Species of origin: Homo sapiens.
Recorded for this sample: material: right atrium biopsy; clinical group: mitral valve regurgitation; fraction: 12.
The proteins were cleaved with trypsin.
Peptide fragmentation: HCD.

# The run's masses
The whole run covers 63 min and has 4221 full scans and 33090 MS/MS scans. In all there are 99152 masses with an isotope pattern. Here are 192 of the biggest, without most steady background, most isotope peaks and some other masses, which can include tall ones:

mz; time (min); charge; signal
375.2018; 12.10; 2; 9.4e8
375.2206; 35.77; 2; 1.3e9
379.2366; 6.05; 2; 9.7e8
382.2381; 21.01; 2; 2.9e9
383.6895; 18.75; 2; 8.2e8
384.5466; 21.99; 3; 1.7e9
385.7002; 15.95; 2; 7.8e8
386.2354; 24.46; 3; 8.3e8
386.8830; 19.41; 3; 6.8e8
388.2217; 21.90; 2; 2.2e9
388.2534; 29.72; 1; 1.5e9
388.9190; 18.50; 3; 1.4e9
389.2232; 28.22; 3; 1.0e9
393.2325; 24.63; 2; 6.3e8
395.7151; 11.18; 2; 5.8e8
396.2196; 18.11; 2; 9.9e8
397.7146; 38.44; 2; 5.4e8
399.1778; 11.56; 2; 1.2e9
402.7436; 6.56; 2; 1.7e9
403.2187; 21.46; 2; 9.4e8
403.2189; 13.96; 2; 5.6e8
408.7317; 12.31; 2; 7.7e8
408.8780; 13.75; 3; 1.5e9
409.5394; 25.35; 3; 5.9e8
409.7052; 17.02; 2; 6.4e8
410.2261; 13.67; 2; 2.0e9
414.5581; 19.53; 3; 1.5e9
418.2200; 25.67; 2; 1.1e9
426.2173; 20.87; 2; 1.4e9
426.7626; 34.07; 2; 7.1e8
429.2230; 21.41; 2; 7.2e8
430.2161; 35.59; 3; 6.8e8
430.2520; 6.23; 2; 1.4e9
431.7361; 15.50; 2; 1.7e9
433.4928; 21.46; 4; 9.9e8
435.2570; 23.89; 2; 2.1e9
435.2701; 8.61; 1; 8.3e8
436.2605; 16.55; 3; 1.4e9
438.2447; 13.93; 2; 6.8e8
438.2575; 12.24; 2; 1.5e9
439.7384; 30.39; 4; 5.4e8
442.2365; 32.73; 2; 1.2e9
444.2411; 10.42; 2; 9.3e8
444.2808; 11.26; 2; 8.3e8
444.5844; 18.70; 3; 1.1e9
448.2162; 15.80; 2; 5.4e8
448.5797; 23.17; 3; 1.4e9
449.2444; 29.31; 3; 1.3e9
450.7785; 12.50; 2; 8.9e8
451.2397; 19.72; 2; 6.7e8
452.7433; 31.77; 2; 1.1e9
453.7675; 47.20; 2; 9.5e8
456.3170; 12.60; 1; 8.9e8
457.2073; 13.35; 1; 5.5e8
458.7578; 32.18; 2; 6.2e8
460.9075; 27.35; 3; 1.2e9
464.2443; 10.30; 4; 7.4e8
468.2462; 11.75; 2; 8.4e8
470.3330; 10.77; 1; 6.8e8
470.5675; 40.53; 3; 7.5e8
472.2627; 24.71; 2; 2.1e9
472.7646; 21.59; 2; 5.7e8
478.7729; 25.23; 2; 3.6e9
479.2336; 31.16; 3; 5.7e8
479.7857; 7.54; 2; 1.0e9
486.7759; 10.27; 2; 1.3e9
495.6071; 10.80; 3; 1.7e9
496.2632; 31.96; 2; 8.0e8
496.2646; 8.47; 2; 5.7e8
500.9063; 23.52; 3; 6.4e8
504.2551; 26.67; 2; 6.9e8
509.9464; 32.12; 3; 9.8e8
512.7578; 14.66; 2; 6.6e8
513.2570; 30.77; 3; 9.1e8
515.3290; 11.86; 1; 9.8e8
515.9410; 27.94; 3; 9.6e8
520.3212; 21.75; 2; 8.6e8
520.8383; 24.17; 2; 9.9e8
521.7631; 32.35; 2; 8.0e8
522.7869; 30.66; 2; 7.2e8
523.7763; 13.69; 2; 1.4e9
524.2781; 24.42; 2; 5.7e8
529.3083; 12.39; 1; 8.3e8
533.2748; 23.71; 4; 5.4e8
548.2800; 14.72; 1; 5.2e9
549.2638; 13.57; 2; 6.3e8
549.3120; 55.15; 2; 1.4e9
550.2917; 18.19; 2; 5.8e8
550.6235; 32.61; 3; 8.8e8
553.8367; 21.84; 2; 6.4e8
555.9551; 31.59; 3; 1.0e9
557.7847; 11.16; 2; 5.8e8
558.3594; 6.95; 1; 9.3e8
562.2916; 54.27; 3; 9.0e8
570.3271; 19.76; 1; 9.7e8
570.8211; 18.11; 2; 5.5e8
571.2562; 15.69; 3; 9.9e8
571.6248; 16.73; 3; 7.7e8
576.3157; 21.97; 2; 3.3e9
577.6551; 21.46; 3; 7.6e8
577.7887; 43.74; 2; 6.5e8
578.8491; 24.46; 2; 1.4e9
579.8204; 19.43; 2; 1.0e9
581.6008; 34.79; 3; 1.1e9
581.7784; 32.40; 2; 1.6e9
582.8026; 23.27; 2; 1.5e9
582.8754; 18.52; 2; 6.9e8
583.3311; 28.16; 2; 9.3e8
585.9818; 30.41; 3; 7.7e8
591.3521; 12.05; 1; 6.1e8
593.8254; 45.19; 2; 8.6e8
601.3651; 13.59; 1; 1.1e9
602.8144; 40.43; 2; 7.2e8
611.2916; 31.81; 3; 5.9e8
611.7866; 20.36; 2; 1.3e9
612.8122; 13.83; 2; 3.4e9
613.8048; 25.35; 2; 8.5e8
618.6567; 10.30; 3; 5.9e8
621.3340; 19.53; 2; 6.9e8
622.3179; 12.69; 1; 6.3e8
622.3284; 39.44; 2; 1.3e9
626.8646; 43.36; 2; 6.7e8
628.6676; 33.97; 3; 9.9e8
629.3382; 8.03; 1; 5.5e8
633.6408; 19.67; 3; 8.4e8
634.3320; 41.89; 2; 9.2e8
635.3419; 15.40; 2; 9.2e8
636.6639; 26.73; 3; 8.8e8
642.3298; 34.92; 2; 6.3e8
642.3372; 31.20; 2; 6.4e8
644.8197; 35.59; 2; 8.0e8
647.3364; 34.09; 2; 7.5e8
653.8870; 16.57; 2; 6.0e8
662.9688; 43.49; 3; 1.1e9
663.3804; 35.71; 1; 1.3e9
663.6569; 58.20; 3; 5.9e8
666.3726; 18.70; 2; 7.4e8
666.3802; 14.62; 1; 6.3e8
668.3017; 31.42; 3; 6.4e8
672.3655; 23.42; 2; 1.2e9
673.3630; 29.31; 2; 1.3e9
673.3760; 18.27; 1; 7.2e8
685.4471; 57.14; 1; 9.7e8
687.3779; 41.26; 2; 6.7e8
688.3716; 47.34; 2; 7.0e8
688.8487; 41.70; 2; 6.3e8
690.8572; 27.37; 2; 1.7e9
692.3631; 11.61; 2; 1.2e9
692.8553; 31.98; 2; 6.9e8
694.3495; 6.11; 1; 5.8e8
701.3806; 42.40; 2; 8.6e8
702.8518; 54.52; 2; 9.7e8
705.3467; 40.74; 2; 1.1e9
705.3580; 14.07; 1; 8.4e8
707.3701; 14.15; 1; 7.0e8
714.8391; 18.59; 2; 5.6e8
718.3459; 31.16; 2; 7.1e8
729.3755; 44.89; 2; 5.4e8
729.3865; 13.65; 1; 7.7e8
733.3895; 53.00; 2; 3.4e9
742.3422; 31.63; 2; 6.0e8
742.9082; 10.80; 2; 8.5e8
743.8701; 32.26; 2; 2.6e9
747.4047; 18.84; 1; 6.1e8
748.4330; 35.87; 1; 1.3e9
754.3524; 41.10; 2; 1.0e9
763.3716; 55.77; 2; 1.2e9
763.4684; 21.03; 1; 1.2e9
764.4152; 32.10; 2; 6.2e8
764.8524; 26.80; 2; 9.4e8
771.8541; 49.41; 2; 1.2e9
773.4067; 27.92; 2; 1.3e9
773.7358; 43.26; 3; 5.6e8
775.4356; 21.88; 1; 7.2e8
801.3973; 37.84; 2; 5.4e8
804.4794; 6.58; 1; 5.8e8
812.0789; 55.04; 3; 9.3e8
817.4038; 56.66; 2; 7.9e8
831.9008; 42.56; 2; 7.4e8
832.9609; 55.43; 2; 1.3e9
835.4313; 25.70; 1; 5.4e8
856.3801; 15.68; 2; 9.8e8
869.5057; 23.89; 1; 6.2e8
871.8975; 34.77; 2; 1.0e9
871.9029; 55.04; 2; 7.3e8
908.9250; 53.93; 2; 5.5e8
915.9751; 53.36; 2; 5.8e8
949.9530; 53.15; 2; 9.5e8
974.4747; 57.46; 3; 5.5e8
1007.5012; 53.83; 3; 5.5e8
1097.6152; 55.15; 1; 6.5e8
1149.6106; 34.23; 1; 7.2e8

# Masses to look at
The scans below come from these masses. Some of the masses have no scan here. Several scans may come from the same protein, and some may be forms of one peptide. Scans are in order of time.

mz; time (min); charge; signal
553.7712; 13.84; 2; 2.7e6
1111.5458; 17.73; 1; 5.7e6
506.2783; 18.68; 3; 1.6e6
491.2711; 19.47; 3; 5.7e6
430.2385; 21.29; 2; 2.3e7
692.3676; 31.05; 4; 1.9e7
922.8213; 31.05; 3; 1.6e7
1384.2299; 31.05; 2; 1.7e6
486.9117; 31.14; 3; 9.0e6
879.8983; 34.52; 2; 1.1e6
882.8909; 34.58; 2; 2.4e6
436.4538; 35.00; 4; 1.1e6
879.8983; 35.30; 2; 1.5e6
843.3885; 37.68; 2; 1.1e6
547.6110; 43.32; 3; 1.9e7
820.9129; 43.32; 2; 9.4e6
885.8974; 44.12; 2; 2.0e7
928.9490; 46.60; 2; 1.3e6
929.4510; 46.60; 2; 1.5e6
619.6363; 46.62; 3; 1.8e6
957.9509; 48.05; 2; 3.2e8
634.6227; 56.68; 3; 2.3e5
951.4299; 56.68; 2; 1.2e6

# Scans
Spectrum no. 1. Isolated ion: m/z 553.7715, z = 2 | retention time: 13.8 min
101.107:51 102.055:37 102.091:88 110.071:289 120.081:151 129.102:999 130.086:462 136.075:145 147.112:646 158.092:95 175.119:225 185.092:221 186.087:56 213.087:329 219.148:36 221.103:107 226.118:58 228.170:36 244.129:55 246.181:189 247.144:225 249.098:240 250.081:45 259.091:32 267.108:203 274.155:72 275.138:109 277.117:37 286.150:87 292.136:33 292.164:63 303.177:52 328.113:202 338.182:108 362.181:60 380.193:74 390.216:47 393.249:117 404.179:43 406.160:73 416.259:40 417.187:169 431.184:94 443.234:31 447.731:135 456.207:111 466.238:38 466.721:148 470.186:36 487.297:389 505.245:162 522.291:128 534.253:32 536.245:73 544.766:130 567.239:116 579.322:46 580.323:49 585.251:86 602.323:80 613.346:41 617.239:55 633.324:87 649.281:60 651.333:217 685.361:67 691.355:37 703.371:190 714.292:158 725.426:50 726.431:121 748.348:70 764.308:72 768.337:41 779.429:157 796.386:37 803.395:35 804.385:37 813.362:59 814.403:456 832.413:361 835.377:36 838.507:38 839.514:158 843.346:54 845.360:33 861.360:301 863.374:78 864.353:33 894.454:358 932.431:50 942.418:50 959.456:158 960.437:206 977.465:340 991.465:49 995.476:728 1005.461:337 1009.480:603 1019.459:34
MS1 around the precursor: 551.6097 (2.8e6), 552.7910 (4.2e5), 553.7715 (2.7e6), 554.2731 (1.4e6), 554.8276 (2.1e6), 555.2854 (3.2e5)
Identified fragments: 147.112 y1 +K; 246.181 y2 +V; 393.249 y3 +F; 522.291 y4 +E; 651.333 y5 +E; 779.429 y6 +K; 390.216 y6^2; 894.454 y7 +D; 447.731 y7^2; 1009.480 y8 +D; 505.245 y8^2; 213.087 b2 +PD; 328.113 b3 +D; 456.207 b4 +K; 585.251 b5 +E; 714.292 b6 +E; 861.360 b7 +F; 431.184 b7^2; 960.437 b8 +V; 129.102 y1-18; 130.086 y1-17; 228.170 y2-18; 633.324 y5-18; 991.465 y8-18; 567.239 b5-18; 843.346 b7-18; 942.418 b8-18; 185.092 a2; 932.431 a8; 544.766 prec-18^2; 406.160 internal EEF; 534.253 internal KEEF; 101.107 immonium K; 102.055 immonium E; 120.081 immonium F
First choice: PDDKEEFVK
Match confidence: 99%
Other contenders: none found

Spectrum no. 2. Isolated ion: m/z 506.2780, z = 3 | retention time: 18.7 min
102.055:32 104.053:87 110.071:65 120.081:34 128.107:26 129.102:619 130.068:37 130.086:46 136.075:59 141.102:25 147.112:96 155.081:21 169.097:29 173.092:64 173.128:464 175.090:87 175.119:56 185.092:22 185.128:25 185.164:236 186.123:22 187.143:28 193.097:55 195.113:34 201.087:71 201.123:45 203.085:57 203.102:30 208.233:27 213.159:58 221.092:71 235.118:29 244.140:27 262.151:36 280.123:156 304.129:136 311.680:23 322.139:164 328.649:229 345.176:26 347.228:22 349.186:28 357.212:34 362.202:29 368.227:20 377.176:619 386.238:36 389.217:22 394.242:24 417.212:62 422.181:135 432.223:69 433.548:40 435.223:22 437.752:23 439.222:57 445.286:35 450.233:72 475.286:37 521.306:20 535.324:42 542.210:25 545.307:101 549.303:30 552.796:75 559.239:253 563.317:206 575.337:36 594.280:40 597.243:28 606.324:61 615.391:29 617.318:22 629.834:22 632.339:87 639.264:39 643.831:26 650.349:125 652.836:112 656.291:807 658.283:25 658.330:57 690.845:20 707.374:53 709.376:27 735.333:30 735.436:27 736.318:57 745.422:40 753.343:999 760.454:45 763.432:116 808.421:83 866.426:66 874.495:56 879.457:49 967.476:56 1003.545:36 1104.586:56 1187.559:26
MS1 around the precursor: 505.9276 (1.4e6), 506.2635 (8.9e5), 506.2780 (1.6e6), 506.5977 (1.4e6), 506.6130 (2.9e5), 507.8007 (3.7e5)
Identified fragments: 147.112 y1 +K; 347.228 y3 +TV; 575.337 y5 +T[Formyl]V; 760.454 y7 +GK; 874.495 y8 +N; 437.752 y8^2; 1003.545 y9 +E; 1104.586 y10 +T; 552.796 y10^2; 617.318 y11^2 +E; 652.836 y12^2 +A; 709.376 y13^2 +I; 213.159 b2 +VI; 129.102 y1-18; 130.086 y1-17; 643.831 y12-18^2; 185.164 a2; 102.055 immonium E
First choice: VIAETENGKT[Formyl]VTVK
Match confidence: 30%
Other contenders: VIAETENGKTVT[Formyl]VK [10%]
The doubt is over which residue is modified.

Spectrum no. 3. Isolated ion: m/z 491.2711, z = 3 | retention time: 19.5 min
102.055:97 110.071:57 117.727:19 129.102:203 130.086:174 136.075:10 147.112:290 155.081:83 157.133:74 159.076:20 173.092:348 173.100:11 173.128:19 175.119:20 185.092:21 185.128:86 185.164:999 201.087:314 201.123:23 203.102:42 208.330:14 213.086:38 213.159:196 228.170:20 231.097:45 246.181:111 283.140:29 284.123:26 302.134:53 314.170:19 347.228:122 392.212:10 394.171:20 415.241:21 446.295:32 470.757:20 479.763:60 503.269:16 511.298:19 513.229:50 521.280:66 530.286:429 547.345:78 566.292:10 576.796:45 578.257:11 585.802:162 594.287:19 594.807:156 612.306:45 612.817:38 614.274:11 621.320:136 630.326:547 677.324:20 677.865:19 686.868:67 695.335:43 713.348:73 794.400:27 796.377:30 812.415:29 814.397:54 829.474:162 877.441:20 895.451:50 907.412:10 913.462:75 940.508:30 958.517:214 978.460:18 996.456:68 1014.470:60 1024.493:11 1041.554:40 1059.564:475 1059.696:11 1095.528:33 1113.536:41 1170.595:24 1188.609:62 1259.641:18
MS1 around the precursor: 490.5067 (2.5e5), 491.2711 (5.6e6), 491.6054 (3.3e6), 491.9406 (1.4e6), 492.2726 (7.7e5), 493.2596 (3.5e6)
Identified fragments: 147.112 y1 +K; 246.181 y2 +V; 347.228 y3 +T; 446.295 y4 +V; 547.345 y5 +T; 829.474 y8 +N[Ammonia-loss]GK; 415.241 y8^2; 958.517 y9 +E; 479.763 y9^2; 1059.564 y10 +T; 530.286 y10^2; 1188.609 y11 +E; 594.807 y11^2; 1259.641 y12 +A; 630.326 y12^2; 686.868 y13^2 +I; 213.159 b2 +VI; 129.102 y1-18; 130.086 y1-17; 228.170 y2-18; 940.508 y9-18; 470.757 y9-18^2; 1041.554 y10-18; 521.280 y10-18^2; 1170.595 y11-18; 585.802 y11-18^2; 621.320 y12-18^2; 677.865 y13-18^2; 185.164 a2; 157.133 internal IA-28; 173.092 internal AE-28; 173.128 internal TV-28; 185.128 internal IA; 201.087 internal AE; 201.123 internal TV; 203.102 internal ET-28; 213.086 internal ET-18; 231.097 internal ET; 283.140 internal N[Ammonia-loss]GK; 284.123 internal AET-18; 302.134 internal AET; 314.170 internal IAE; 102.055 immonium E
First choice: VIAETEN[Ammonia-loss]GKTVTVK
Match confidence: 75%
Other contenders: none found

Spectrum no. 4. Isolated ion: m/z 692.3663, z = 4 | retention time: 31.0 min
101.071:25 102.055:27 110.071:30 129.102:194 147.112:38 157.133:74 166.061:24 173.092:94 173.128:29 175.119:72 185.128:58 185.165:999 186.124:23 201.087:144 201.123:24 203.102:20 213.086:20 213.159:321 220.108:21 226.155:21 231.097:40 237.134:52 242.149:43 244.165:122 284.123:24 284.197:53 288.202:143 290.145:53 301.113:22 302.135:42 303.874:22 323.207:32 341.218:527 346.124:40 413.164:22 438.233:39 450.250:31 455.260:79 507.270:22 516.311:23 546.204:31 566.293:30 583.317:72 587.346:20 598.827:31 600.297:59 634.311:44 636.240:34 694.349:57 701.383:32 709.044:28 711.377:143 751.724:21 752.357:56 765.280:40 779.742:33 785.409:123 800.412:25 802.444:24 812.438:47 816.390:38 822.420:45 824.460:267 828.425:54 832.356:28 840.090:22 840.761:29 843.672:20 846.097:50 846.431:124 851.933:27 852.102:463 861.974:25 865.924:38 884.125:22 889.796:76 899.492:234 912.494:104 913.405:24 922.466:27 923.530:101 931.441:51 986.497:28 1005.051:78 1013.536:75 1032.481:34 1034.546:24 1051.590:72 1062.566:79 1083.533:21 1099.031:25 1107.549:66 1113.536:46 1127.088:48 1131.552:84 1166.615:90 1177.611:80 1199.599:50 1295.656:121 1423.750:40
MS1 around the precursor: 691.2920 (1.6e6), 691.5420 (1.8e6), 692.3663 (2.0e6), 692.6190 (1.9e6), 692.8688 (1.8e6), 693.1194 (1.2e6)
Identified fragments: 147.112 y1 +K; 244.165 y2 +P; 341.218 y3 +P; 455.260 y4 +N; 583.317 y5 +Q; 711.377 y6 +Q; 824.460 y7 +L; 923.530 y8 +V; 1051.590 y9 +Q; 1166.615 y10 +D; 1295.656 y11 +E; 1423.750 y12 +K; 812.438 y14^2 +TV; 861.974 y15^2 +V; 912.494 y16^2 +T; 1005.051 y18^2 +GK; 1062.566 y19^2 +N[Deamidated]; 1127.088 y20^2 +E; 751.724 y20^3; 1177.611 y21^2 +T; 785.409 y21^3; 828.425 y22^3 +E; 852.102 y23^3 +A; 889.796 y24^3 +I; 213.159 b2 +VI; 284.197 b3 +A; 922.466 b17^2; 129.102 y1-18; 226.155 y2-18; 323.207 y3-18; 438.233 y4-17; 566.293 y5-17; 694.349 y6-17; 185.165 a2; 157.133 internal IA-28; 173.092 internal AE-28; 173.128 internal TV-28; 185.128 internal IA; 186.124 internal GK; 201.087 internal AE; 201.123 internal TV; 203.102 internal ET-28; 213.086 internal ET-18; 231.097 internal ET; 242.149 internal LQ; 284.123 internal AET-18; 302.135 internal AET; 346.124 internal TEN[Deamidated]; 101.071 immonium Q; 102.055 immonium E
First choice: VIAETEN[Deamidated]GKTVTVKEDQVLQQNPPK
Match confidence: 98%
Other contenders: none found

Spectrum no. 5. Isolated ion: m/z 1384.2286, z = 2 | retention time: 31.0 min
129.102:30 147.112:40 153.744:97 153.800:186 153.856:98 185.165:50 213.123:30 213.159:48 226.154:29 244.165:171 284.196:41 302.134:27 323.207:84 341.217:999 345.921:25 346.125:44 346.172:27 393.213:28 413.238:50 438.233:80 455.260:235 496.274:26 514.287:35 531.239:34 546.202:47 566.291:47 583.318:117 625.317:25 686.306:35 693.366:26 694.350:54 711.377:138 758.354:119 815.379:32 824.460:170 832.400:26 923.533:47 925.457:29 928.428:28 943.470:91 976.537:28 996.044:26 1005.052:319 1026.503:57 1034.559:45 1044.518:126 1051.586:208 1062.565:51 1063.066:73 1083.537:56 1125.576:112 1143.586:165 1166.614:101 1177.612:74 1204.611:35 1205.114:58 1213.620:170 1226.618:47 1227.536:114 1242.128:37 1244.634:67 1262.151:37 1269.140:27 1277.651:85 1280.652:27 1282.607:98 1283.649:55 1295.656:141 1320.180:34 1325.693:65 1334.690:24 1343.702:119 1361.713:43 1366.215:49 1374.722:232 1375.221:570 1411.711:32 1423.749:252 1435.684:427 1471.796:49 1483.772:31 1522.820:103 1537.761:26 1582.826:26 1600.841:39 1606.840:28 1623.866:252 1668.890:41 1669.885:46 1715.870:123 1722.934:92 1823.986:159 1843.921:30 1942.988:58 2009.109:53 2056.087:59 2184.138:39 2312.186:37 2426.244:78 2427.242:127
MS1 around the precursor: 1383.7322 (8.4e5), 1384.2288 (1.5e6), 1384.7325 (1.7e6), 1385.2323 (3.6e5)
Identified fragments: 147.112 y1 +K; 244.165 y2 +P; 341.217 y3 +P; 455.260 y4 +N; 583.318 y5 +Q; 711.377 y6 +Q; 824.460 y7 +L; 923.533 y8 +V; 1051.586 y9 +Q; 1166.614 y10 +D; 1295.656 y11 +E; 1423.749 y12 +K; 1522.820 y13 +V; 1623.866 y14 +T; 1722.934 y15 +V; 1823.986 y16 +T; 976.537 y17^2 +K; 2009.109 y18 +G; 1005.052 y18^2; 1062.565 y19^2 +N[Deamidated]; 1177.612 y21^2 +TE; 1242.128 y22^2 +E; 1277.651 y23^2 +A; 213.159 b2 +VI; 284.196 b3 +A; 413.238 b4 +E; 514.287 b5 +T; 758.354 b7 +EN[Deamidated]; 815.379 b8 +G; 943.470 b9 +K; 1044.518 b10 +T; 1143.586 b11 +V; 1244.634 b12 +T; 1343.702 b13 +V; 1471.796 b14 +K; 1600.841 b15 +E; 1715.870 b16 +D; 1843.921 b17 +Q; 1942.988 b18 +V; 2056.087 b19 +L; 2184.138 b20 +Q; 2312.186 b21 +Q; 2426.244 b22 +N; 1213.620 b22^2; 1262.151 b23^2 +P; 129.102 y1-18; 226.154 y2-18; 323.207 y3-18; 438.233 y4-17; 566.291 y5-17; 694.350 y6-17; 1034.559 y9-17; 1606.840 y14-17; 996.044 y18-18^2; 1269.140 y23-17^2; 496.274 b5-18; 625.317 b6-18; 925.457 b9-18; 1026.503 b10-18; 1125.576 b11-18; 1226.618 b12-18; 1325.693 b13-18; 1582.826 b15-18; 1204.611 b22-18^2; 1205.114 b22-17^2; 185.165 a2; 1374.722 prec-18^2; 1375.221 prec-17^2; 302.134 internal AET; 346.125 internal TEN[Deamidated]; 1063.066 y19^2 M+1; 2427.242 b22 M+1
First choice: VIAETEN[Deamidated]GKTVTVKEDQVLQQNPPK picked at isotope +1
Match confidence: 90%
Other contenders: none found

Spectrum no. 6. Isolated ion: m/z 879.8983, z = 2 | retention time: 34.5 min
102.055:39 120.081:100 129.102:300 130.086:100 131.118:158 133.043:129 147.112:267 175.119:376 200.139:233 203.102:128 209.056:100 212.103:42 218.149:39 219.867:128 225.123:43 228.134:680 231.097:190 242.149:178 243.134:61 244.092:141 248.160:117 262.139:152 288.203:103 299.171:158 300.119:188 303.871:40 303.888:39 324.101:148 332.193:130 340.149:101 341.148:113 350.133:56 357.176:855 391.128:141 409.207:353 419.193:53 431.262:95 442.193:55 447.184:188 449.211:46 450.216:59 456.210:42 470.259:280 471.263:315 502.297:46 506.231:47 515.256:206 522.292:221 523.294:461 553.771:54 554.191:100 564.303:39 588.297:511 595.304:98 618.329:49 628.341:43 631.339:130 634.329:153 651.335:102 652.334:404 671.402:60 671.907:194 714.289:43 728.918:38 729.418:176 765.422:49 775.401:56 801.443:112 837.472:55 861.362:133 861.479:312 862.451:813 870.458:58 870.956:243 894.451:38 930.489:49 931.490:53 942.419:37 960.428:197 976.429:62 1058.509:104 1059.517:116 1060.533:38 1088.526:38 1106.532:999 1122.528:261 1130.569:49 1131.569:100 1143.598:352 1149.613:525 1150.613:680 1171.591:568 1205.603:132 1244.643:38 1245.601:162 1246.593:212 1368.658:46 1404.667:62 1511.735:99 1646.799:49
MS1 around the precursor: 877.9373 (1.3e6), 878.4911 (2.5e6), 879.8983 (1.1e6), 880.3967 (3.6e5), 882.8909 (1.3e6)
Identified fragments: none made
First choice: no confident match

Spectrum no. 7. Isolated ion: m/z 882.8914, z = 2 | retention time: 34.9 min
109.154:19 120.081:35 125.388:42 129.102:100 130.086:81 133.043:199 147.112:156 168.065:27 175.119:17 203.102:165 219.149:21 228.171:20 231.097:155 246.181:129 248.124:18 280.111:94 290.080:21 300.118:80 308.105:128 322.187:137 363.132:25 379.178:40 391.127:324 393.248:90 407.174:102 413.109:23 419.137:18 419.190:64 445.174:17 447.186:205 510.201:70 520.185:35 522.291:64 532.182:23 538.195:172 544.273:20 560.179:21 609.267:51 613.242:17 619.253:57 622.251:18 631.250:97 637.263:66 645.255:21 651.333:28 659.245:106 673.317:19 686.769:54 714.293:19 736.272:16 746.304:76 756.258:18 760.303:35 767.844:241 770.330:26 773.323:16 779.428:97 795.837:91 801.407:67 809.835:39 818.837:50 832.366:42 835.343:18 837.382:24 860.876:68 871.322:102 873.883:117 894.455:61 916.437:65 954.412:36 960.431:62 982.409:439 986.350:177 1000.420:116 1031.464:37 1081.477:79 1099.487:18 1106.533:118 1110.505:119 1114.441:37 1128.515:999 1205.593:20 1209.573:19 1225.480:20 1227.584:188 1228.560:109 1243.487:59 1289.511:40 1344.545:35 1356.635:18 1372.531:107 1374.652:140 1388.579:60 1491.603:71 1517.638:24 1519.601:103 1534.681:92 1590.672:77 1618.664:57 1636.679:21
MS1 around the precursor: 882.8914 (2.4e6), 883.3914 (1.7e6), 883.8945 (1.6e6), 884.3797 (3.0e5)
Relative to scan 1, the neutral mass is about 658.24 Da heavier. Shared peaks include that scan's y1, y2, y3, y4, y5, y6 and y7. Shifted by that mass: scan 1's b2 to 871.322 (b7 here), b3 to 986.350 (b8 here), b4 to 1114.441 (b9 here), b5 to 1243.487 (b10 here), b6 to 1372.531 (b11 here).
Identified fragments: 147.112 y1 +K; 246.181 y2 +V; 393.248 y3 +F; 522.291 y4 +E; 651.333 y5 +E; 779.428 y6 +K; 894.455 y7 +D; 1031.464 y8 +D[Cation:Na]; 1128.515 y9 +P; 1227.584 y10 +V; 1374.652 y11 +F; 1534.681 y12 +C[Carbamidomethyl]; 767.844 y12^2; 832.366 y13^2 +E; 231.097 b2 +TE; 391.127 b3 +C[Carbamidomethyl]; 538.195 b4 +F; 637.263 b5 +V; 871.322 b7 +PD[Cation:Na]; 986.350 b8 +D; 1114.441 b9 +K; 1243.487 b10 +E; 622.251 b10^2; 1372.531 b11 +E; 686.769 b11^2; 1519.601 b12 +F; 760.303 b12^2; 1618.664 b13 +V; 809.835 b13^2; 129.102 y1-18; 130.086 y1-17; 228.171 y2-18; 1110.505 y9-18; 1209.573 y10-18; 1356.635 y11-18; 520.185 b4-18; 619.253 b5-18; 1225.480 b10-18; 613.242 b10-18^2; 203.102 a2; 363.132 a3; 510.201 a4; 609.267 a5; 1491.603 a12; 1590.672 a13; 873.883 prec-18^2; 280.111 internal C[Carbamidomethyl]F-28; 290.080 internal EC[Carbamidomethyl]; 308.105 internal C[Carbamidomethyl]F; 407.174 internal C[Carbamidomethyl]FV; 736.272 internal PD[Cation:Na]DKEE; 120.081 immonium F; 133.043 immonium C(cam)
First choice: TEC[Carbamidomethyl]FVPDDKEEFVK, carrying a sodium ion in place of a proton (+21.982 Da) at an undetermined site
Match confidence: 90%
Other contenders: none found

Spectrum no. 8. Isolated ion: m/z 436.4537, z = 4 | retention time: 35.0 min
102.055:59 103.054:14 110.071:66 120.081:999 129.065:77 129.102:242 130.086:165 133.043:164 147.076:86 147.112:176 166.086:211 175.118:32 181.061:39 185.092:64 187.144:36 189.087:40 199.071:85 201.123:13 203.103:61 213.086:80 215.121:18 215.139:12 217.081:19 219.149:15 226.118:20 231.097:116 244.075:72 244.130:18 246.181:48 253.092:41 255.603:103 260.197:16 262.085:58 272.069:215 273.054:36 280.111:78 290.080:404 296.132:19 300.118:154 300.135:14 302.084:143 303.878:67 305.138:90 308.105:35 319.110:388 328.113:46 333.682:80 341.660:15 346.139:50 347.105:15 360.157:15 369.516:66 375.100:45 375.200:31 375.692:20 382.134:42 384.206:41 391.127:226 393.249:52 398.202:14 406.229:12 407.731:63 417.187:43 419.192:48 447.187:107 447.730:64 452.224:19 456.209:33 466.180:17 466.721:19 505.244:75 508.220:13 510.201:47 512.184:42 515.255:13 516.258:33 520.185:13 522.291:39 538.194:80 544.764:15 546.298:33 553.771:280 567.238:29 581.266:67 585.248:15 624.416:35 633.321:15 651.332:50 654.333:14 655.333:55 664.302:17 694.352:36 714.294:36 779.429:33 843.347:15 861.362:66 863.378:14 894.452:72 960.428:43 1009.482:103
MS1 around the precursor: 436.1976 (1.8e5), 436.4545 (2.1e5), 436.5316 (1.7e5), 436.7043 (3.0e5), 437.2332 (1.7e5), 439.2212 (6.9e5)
Compared with scan 7, the neutral mass is about 21.98 Da lighter. The peaks in common include scan 7's b4, y1, y2, y3, y4, y5, y6 and y7. Moved by the same mass: scan 7's y8 to 1009.482.
Identified fragments: 147.112 y1 +K; 246.181 y2 +V; 393.249 y3 +F; 522.291 y4 +E; 651.332 y5 +E; 779.429 y6 +K; 894.452 y7 +D; 447.730 y7^2; 1009.482 y8 +D; 505.244 y8^2; 553.771 y9^2 +P; 369.516 y9^3; 231.097 b2 +TE; 391.127 b3 +C[Carbamidomethyl]; 538.194 b4 +F; 129.102 y1-18; 130.086 y1-17; 633.321 y5-18; 544.764 y9-18^2; 213.086 b2-18; 520.185 b4-18; 203.103 a2; 510.201 a4; 328.113 internal PDD; 456.209 internal PDDK; 585.248 internal PDDKE; 714.294 internal PDDKEE; 102.055 immonium E; 120.081 immonium F; 133.043 immonium C(cam)
First choice: TEC[Carbamidomethyl]FVPDDKEEFVK
Match confidence: 99%
Other contenders: none found

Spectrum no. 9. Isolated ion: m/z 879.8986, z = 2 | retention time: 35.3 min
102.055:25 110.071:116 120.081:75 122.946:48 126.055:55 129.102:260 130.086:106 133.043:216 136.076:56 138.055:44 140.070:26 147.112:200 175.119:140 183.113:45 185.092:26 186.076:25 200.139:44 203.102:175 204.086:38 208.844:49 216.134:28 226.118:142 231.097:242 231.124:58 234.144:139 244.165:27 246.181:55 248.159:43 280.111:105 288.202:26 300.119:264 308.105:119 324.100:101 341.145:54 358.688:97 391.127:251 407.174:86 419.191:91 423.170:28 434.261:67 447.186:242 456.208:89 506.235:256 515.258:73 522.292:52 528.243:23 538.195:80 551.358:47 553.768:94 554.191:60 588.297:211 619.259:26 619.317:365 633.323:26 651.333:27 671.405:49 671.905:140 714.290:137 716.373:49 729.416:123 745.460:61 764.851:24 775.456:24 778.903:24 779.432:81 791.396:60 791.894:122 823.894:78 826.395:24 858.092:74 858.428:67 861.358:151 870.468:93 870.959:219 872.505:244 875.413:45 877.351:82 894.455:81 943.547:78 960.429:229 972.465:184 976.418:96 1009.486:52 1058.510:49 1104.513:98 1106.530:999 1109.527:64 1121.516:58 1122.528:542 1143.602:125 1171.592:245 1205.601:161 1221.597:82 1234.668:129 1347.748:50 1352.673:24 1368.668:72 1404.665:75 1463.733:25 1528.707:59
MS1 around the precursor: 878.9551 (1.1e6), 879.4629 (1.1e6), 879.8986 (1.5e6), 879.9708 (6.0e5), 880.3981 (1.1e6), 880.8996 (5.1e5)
Against scan 8, this peptide measures about 16.00 Da heavier. Shared peaks include that scan's b4, y1, y2, y4, y5, y6, y7 and y8.
Identified fragments: 147.112 y1 +K; 246.181 y2 +V; 522.292 y4 +EF; 651.333 y5 +E; 779.432 y6 +K; 894.455 y7 +D; 1009.486 y8 +D; 1122.528 y9 +P[Oxidation]; 1221.597 y10 +V; 1368.668 y11 +F; 1528.707 y12 +C[Carbamidomethyl]; 764.851 y12^2; 231.097 b2 +TE; 391.127 b3 +C[Carbamidomethyl]; 538.195 b4 +F; 619.259 b10^2; 129.102 y1-18; 130.086 y1-17; 633.323 y5-18; 1104.513 y9-18; 203.102 a2; 407.174 internal C[Carbamidomethyl]FV; 102.055 immonium E; 120.081 immonium F; 133.043 immonium C(cam)
First choice: TEC[Carbamidomethyl]FVP[Oxidation]DDKEEFVK
Match confidence: 70%
Other contenders: none found

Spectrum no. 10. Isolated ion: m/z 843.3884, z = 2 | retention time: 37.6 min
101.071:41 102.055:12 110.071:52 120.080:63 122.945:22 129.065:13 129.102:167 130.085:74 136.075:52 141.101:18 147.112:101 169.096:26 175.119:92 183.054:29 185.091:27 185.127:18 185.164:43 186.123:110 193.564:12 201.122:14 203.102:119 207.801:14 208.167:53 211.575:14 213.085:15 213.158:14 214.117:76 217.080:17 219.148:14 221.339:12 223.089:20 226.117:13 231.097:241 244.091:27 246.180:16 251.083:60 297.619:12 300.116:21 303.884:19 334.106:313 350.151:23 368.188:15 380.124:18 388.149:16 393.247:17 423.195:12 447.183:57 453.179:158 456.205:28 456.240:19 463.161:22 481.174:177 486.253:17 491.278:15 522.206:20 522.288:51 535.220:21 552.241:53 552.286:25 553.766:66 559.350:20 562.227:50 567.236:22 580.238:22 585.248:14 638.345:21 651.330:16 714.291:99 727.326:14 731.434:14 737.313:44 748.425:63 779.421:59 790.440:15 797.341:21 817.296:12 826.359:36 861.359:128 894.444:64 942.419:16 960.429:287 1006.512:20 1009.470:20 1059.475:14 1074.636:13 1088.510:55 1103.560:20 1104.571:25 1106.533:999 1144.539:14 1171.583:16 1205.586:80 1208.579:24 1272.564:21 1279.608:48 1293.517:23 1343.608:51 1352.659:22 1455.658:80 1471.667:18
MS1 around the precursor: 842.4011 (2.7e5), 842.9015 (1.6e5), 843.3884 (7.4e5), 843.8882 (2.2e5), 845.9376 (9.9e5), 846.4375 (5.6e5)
Relative to scan 8, this peptide measures about 57.02 Da lighter. Recurring here: that scan's y2, y3, y4, y5, y6, y7, y8 and y9^2. Shifted by that mass: that scan's b3 to 334.106, b4 to 481.174.
Identified fragments: 147.112 y1 +K; 246.180 y2 +V; 393.247 y3 +F; 522.288 y4 +E; 651.330 y5 +E; 779.421 y6 +K; 894.444 y7 +D; 1009.470 y8 +D; 1106.533 y9 +P; 553.766 y9^2; 1205.586 y10 +V; 1352.659 y11 +F; 1455.658 y12 +C; 231.097 b2 +TE; 334.106 b3 +C; 481.174 b4 +F; 580.238 b5 +V; 1293.517 b11; 129.102 y1-18; 130.085 y1-17; 1088.510 y9-18; 213.085 b2-18; 463.161 b4-18; 562.227 b5-18; 203.102 a2; 453.179 a4; 552.241 a5; 223.089 internal CF-28; 251.083 internal CF; 350.151 internal CFV; 380.124 internal ECF; 456.205 internal PDDK; 585.248 internal PDDKE; 714.291 internal PDDKEE; 102.055 immonium E; 120.080 immonium F
First choice: TECFVPDDKEEFVK
Match confidence: 99%
Other contenders: none found

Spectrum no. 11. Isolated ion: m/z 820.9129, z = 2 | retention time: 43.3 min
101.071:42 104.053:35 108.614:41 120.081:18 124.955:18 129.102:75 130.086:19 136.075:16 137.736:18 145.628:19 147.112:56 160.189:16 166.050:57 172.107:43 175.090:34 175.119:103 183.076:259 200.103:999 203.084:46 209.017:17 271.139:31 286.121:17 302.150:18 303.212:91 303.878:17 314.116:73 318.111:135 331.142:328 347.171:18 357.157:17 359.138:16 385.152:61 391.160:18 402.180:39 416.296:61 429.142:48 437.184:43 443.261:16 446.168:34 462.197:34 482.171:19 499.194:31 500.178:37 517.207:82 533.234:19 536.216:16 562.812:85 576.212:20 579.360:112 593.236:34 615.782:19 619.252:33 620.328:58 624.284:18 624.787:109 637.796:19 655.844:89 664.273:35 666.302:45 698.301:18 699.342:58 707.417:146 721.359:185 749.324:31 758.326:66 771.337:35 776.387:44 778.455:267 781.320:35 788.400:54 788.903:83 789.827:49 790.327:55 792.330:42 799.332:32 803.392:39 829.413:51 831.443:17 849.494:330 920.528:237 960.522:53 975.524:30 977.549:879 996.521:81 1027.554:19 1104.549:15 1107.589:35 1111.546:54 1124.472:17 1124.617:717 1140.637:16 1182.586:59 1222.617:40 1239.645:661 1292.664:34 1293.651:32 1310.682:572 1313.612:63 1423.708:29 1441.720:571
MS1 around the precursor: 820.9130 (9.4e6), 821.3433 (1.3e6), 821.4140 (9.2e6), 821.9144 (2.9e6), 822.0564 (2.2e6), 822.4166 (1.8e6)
Identified fragments: 147.112 y1 +K; 303.212 y2 +R; 416.296 y3 +L; 579.360 y4 +Y; 707.417 y5 +Q; 778.455 y6 +A; 849.494 y7 +A; 920.528 y8 +A; 977.549 y9 +G; 1124.617 y10 +F; 562.812 y10^2; 1239.645 y11 +D; 620.328 y11^2; 1310.682 y12 +A; 655.844 y12^2; 1441.720 y13 +M; 721.359 y13^2; 200.103 b2 +AQ; 331.142 b3 +M; 402.180 b4 +A; 517.207 b5 +D; 664.273 b6 +F; 792.330 b8 +GA; 129.102 y1-18; 130.086 y1-17; 960.522 y9-17; 1107.589 y10-17; 1222.617 y11-17; 1292.664 y12-18; 1293.651 y12-17; 1423.708 y13-18; 776.387 y14-18^2; 183.076 b2-17; 314.116 b3-17; 385.152 b4-17; 499.194 b5-18; 500.178 b5-17; 172.107 a2; 175.090 internal MA-28; 203.084 internal MA; 271.139 internal AAQ; 318.111 internal MAD; 347.171 internal FGAA; 391.160 internal ADFG; 446.168 internal QMAD; 101.071 immonium Q; 104.053 immonium M; 120.081 immonium F; 136.075 immonium Y
First choice: AQMADFGAAAQYLRK
Match confidence: 99%
Other contenders: none found

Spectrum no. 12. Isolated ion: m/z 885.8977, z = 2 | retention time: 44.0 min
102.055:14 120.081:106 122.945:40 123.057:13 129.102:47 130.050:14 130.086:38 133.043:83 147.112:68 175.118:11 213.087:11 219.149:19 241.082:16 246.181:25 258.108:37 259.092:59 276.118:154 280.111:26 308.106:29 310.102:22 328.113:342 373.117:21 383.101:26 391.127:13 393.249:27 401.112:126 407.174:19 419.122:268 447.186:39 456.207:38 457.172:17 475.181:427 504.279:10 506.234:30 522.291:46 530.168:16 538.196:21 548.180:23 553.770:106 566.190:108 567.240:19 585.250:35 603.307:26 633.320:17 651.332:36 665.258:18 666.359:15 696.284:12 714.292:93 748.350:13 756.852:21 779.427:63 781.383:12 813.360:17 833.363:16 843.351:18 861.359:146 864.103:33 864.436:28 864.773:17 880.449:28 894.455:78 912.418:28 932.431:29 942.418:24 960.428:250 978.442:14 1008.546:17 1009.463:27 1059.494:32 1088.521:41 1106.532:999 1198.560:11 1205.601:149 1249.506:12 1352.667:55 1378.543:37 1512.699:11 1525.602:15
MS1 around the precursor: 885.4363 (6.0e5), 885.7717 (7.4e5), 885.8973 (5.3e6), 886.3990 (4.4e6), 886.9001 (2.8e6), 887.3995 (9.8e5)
Relative to scan 8, the neutral mass is about 28.00 Da heavier. Shared peaks include scan 8's y1, y2, y3, y4, y5, y6, y7 and y9^2. Shifted by that mass: scan 8's b2 to 259.092, b3 to 419.122, b4 to 566.190.
Identified fragments: 147.112 y1 +K; 246.181 y2 +V; 393.249 y3 +F; 522.291 y4 +E; 651.332 y5 +E; 779.427 y6 +K; 894.455 y7 +D; 1106.532 y9 +PD; 553.770 y9^2; 1205.601 y10 +V; 603.307 y10^2; 1352.667 y11 +F; 1512.699 y12 +C[Carbamidomethyl]; 756.852 y12^2; 259.092 b2 +T[Formyl]E; 419.122 b3 +C[Carbamidomethyl]; 566.190 b4 +F; 665.258 b5 +V; 1249.506 b10; 1378.543 b11 +E; 1525.602 b12 +F; 129.102 y1-18; 130.086 y1-17; 504.279 y4-18; 633.320 y5-18; 1088.521 y9-18; 241.082 b2-18; 401.112 b3-18; 548.180 b4-18; 102.055 a1; 391.127 a3; 538.196 a4; 213.087 internal PD; 280.111 internal C[Carbamidomethyl]F-28; 308.106 internal C[Carbamidomethyl]F; 328.113 internal PDD; 407.174 internal C[Carbamidomethyl]FV; 456.207 internal PDDK; 585.250 internal PDDKE; 714.292 internal PDDKEE; 120.081 immonium F; 133.043 immonium C(cam)
First choice: T[Formyl]EC[Carbamidomethyl]FVPDDKEEFVK
Match confidence: 60%
Other contenders: [Formyl]-TEC[Carbamidomethyl]FVPDDKEEFVK [30%]
The doubt is over which residue is modified.

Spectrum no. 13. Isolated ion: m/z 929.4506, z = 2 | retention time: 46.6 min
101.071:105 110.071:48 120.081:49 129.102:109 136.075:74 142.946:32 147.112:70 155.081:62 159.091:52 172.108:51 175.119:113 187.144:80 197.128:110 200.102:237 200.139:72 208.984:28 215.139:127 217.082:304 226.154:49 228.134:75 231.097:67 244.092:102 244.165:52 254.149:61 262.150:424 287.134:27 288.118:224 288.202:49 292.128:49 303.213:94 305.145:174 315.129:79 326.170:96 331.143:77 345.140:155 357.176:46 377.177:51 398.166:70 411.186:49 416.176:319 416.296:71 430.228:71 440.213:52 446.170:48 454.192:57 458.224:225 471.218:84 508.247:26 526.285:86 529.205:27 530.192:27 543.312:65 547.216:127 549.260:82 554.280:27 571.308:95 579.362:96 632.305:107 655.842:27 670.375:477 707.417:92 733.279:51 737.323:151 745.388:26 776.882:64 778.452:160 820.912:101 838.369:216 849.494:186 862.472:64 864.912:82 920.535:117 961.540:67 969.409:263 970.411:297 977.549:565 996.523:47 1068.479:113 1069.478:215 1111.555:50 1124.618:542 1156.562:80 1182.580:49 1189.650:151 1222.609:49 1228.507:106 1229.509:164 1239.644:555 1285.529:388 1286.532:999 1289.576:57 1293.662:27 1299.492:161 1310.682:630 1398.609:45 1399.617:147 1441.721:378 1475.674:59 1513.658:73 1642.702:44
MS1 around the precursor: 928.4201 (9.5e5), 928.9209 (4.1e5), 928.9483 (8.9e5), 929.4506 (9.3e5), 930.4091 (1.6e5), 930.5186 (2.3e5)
Identified fragments: 147.112 y1 +K; 303.213 y2 +R; 416.296 y3 +L; 579.362 y4 +Y; 707.417 y5 +Q; 778.452 y6 +A; 849.494 y7 +A; 920.535 y8 +A; 977.549 y9 +G; 1124.618 y10 +F; 1239.644 y11 +D; 1310.682 y12 +A; 655.842 y12^2; 1441.721 y13 +M; 820.912 y15^2 +AQ; 217.082 b2 +TD; 288.118 b3 +A; 416.176 b4 +Q; 547.216 b5 +M; 733.279 b7 +AD; 129.102 y1-18; 1222.609 y11-17; 1293.662 y12-17; 776.882 y14-17^2; 398.166 b4-18; 529.205 b5-18; 530.192 b5-17; 200.102 internal GAA; 315.129 internal DAQ; 331.143 internal AQM; 446.170 internal DAQM; 101.071 immonium Q; 120.081 immonium F; 136.075 immonium Y
First choice: TDAQMADFGAAAQYLRK picked at isotope +1
Match confidence: 99%
Other contenders: none found

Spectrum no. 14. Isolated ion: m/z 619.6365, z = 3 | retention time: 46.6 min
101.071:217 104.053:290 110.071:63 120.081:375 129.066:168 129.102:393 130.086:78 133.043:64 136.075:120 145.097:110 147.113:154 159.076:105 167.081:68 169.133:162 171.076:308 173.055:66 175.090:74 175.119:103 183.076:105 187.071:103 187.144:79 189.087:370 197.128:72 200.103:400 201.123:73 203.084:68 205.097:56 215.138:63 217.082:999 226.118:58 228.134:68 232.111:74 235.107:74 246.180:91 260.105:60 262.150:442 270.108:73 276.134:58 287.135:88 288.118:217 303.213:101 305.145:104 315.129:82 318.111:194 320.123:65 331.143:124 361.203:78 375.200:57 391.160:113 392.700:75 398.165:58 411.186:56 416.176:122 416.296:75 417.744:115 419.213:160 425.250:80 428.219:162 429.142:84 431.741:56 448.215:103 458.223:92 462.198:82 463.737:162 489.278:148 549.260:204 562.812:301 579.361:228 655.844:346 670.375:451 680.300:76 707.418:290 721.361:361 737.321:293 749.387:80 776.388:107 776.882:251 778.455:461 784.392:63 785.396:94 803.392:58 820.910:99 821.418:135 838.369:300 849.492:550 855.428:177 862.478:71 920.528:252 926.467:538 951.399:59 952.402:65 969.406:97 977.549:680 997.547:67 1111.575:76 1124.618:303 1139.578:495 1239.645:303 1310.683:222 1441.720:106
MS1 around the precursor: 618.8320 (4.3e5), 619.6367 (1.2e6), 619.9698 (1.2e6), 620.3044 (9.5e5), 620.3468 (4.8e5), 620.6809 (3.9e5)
Against scan 11, this peptide measures about 216.08 Da heavier. Recurring here: scan 11's y9, y10, y10^2, y11, y12, y12^2, y13 and y13^2. Moved by the same mass: that scan's b2 to 416.176 (b4 here).
Identified fragments: 147.113 y1 +K; 303.213 y2 +R; 416.296 y3 +L; 579.361 y4 +Y; 707.418 y5 +Q; 778.455 y6 +A; 849.492 y7 +A; 425.250 y7^2; 920.528 y8 +A; 977.549 y9 +G; 489.278 y9^2; 1124.618 y10 +F; 562.812 y10^2; 1239.645 y11 +D; 1310.683 y12 +A; 655.844 y12^2; 1441.720 y13 +M; 721.361 y13^2; 785.396 y14^2 +Q; 820.910 y15^2 +A; 217.082 b2 +TD; 288.118 b3 +A; 416.176 b4 +Q; 129.102 y1-18; 130.086 y1-17; 776.388 y14-18^2; 776.882 y14-17^2; 270.108 b3-18; 398.165 b4-18; 189.087 a2; 129.066 internal GA; 159.076 internal DA-28; 175.090 internal MA-28; 187.071 internal DA; 200.103 internal AQ; 203.084 internal MA; 205.097 internal FG; 232.111 internal QM-28; 260.105 internal QM; 276.134 internal FGA; 315.129 internal DAQ; 318.111 internal MAD; 320.123 internal DFG; 331.143 internal AQM; 391.160 internal ADFG; 101.071 immonium Q; 104.053 immonium M; 120.081 immonium F; 136.075 immonium Y; 821.418 y15^2 M+1
First choice: TDAQMADFGAAAQYLRK
Match confidence: 99%
Other contenders: none found
Probably co-isolated: ITENIGC[Carbamidomethyl]VMTGMTADSR, 3+, precursor 619.28. Ions: 175.119 y1; 215.138 b2; 262.150 y2; 448.215 y4; 458.223 b4; 549.260 y5; 680.300 y6; 737.321 y7; 838.369 y8; 969.406 y9

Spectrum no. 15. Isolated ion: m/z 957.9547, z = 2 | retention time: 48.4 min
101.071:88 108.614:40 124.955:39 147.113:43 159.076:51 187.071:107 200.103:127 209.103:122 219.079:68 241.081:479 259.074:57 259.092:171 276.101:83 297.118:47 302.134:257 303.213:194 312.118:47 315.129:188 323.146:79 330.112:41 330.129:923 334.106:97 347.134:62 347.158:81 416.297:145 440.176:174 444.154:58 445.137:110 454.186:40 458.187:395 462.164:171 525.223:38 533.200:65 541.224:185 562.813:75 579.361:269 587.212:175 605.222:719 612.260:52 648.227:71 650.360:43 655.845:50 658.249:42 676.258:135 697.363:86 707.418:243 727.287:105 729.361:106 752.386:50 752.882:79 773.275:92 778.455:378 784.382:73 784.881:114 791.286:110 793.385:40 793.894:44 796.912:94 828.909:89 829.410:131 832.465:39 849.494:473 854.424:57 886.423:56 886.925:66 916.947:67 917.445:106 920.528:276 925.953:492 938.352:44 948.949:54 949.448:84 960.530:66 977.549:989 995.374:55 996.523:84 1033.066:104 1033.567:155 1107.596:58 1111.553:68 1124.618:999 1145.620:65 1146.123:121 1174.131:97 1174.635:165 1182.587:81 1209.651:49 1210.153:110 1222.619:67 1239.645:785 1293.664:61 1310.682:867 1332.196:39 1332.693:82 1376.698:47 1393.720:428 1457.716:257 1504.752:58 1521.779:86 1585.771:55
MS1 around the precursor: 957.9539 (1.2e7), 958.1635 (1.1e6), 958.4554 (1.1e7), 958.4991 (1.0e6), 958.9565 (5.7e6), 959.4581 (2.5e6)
Against scan 14, the neutral mass is about 58.01 Da heavier. The peaks in common include scan 14's y7, y8, y9, y10, y10^2, y11, y12 and y12^2.
Identified fragments: 147.113 y1 +K; 303.213 y2 +R; 416.297 y3 +L; 579.361 y4 +Y; 707.418 y5 +Q; 778.455 y6 +A; 849.494 y7 +A; 920.528 y8 +A; 977.549 y9 +G; 1124.618 y10 +F; 562.813 y10^2; 1239.645 y11 +D; 1310.682 y12 +A; 655.845 y12^2; 1457.716 y13 +M[Oxidation]; 729.361 y13^2; 1585.771 y14 +Q; 793.385 y14^2; 828.909 y15^2 +A; 886.423 y16^2 +D; 259.092 b2 +[Acetyl]-TD; 330.129 b3 +A; 458.187 b4 +Q; 605.222 b5 +M[Oxidation]; 676.258 b6 +A; 791.286 b7 +D; 938.352 b8 +F; 995.374 b9 +G; 832.465 y7-17; 960.530 y9-17; 1107.596 y10-17; 1222.619 y11-17; 1293.664 y12-17; 1393.720 y13-64; 697.363 y13-64^2; 1521.779 y14-64; 784.382 y14-18^2; 784.881 y14-17^2; 796.912 y15-64^2; 854.424 y16-64^2; 241.081 b2-18; 312.118 b3-18; 440.176 b4-18; 541.224 b5-64; 587.212 b5-18; 612.260 b6-64; 658.249 b6-18; 727.287 b7-64; 773.275 b7-18; 302.134 a3; 925.953 prec-64^2; 948.949 prec-18^2; 159.076 internal DA-28; 187.071 internal DA; 200.103 internal AQ; 219.079 internal M[Oxidation]A; 276.101 internal QM[Oxidation]; 315.129 internal DAQ; 334.106 internal M[Oxidation]AD; 462.164 internal DAQM[Oxidation]; 101.071 immonium Q; 829.410 y15^2 M+1; 886.925 y16^2 M+1; 949.448 prec-18^2 M+1
First choice: [Acetyl]-TDAQM[Oxidation]ADFGAAAQYLRK
Match confidence: 99%
Other contenders: none found

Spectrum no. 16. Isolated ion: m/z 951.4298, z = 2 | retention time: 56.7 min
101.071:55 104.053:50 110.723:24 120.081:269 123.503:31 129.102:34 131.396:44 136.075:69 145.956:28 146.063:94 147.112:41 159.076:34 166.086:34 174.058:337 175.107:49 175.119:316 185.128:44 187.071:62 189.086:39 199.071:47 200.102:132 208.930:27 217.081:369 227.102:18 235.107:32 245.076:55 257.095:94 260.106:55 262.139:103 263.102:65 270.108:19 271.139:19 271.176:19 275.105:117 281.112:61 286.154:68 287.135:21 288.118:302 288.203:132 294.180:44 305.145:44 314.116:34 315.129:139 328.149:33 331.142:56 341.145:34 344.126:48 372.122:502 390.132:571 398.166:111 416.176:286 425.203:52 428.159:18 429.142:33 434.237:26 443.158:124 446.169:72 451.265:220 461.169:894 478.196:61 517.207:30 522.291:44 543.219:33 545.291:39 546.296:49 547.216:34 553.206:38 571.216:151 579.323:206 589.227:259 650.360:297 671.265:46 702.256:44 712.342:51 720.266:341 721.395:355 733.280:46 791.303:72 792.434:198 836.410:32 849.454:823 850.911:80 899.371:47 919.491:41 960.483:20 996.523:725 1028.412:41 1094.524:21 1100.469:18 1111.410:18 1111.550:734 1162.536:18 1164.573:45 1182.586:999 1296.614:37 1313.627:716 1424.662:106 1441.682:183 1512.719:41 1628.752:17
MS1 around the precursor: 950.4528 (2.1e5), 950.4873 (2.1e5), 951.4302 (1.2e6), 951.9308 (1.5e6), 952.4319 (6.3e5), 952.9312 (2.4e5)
Identified fragments: 175.119 y1 +R; 288.203 y2 +L; 451.265 y3 +Y; 579.323 y4 +Q; 650.360 y5 +A; 721.395 y6 +A; 792.434 y7 +A; 849.454 y8 +G; 996.523 y9 +F; 1111.550 y10 +D; 1182.586 y11 +A; 1313.627 y12 +M; 1441.682 y13 +Q; 1512.719 y14 +A; 174.058 b1 +[Acetyl]-M; 275.105 b2 +T; 390.132 b3 +D; 461.169 b4 +A; 589.227 b5 +Q; 720.266 b6 +M; 791.303 b7 +A; 271.176 y2-17; 434.237 y3-17; 1094.524 y10-17; 1164.573 y11-18; 1424.662 y13-17; 712.342 y13-18^2; 257.095 b2-18; 372.122 b3-18; 443.158 b4-18; 571.216 b5-18; 702.256 b6-18; 146.063 a1; 159.076 internal DA-28; 187.071 internal DA; 189.086 internal TD-28; 199.071 internal TD-18; 200.102 internal AQ; 217.081 internal TD; 235.107 internal DF-28; 260.106 internal QM; 263.102 internal DF; 270.108 internal TDA-18; 271.139 internal AAQ; 288.118 internal TDA; 315.129 internal DAQ; 331.142 internal AQM; 416.176 internal TDAQ; 446.169 internal DAQM; 101.071 immonium Q; 104.053 immonium M; 120.081 immonium F; 136.075 immonium Y
First choice: [Acetyl]-MTDAQMADFGAAAQYLR
Match confidence: 99%
Other contenders: none found

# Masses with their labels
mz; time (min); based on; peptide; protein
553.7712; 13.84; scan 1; PDDKEEFVK; MYH6
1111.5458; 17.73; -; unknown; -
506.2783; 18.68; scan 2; VIAETENGKT[Formyl]VTVK (only a guess); MYH6, if the peptide is right
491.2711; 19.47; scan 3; VIAETEN[Ammonia-loss]GKTVTVK (uncertain); MYH6, if the peptide is right
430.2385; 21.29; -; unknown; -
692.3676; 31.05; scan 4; VIAETEN[Deamidated]GKTVTVKEDQVLQQNPPK; MYH6
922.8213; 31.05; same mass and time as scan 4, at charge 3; VIAETEN[Deamidated]GKTVTVKEDQVLQQNPPK; MYH6
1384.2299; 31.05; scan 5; VIAETEN[Deamidated]GKTVTVKEDQVLQQNPPK picked at isotope +1; MYH6
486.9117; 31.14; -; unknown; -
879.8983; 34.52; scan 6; unknown; -
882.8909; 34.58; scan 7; TEC[Carbamidomethyl]FVPDDKEEFVK with a sodium ion in place of a proton (+21.982 Da) (unlocalised); MYH6
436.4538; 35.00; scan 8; TEC[Carbamidomethyl]FVPDDKEEFVK; MYH6
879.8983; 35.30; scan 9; TEC[Carbamidomethyl]FVP[Oxidation]DDKEEFVK (uncertain); MYH6, if the peptide is right
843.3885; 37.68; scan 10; TECFVPDDKEEFVK; MYH6
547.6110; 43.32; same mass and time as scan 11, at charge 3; AQMADFGAAAQYLRK; MYH6
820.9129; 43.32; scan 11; AQMADFGAAAQYLRK; MYH6
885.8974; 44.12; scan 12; T[Formyl]EC[Carbamidomethyl]FVPDDKEEFVK (site uncertain); MYH6
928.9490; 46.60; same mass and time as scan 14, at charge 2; TDAQMADFGAAAQYLRK; MYH6
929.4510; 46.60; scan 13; TDAQMADFGAAAQYLRK picked at isotope +1; MYH6
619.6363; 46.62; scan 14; TDAQMADFGAAAQYLRK; MYH6
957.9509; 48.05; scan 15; [Acetyl]-TDAQM[Oxidation]ADFGAAAQYLRK; MYH6
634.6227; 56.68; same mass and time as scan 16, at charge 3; [Acetyl]-MTDAQMADFGAAAQYLR; MYH6
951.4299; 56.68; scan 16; [Acetyl]-MTDAQMADFGAAAQYLR; MYH6

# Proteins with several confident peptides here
- Scans 1, 4, 5, 7, 8, 10, 11, 12, 13, 14, 15 and 16: 6 peptides of Myosin-6 (MYH6, P13533). These scans cover residues 1-18, 35-48 and 59-83 of its 1939 residues. Scans 2, 3 and 9 may belong here too.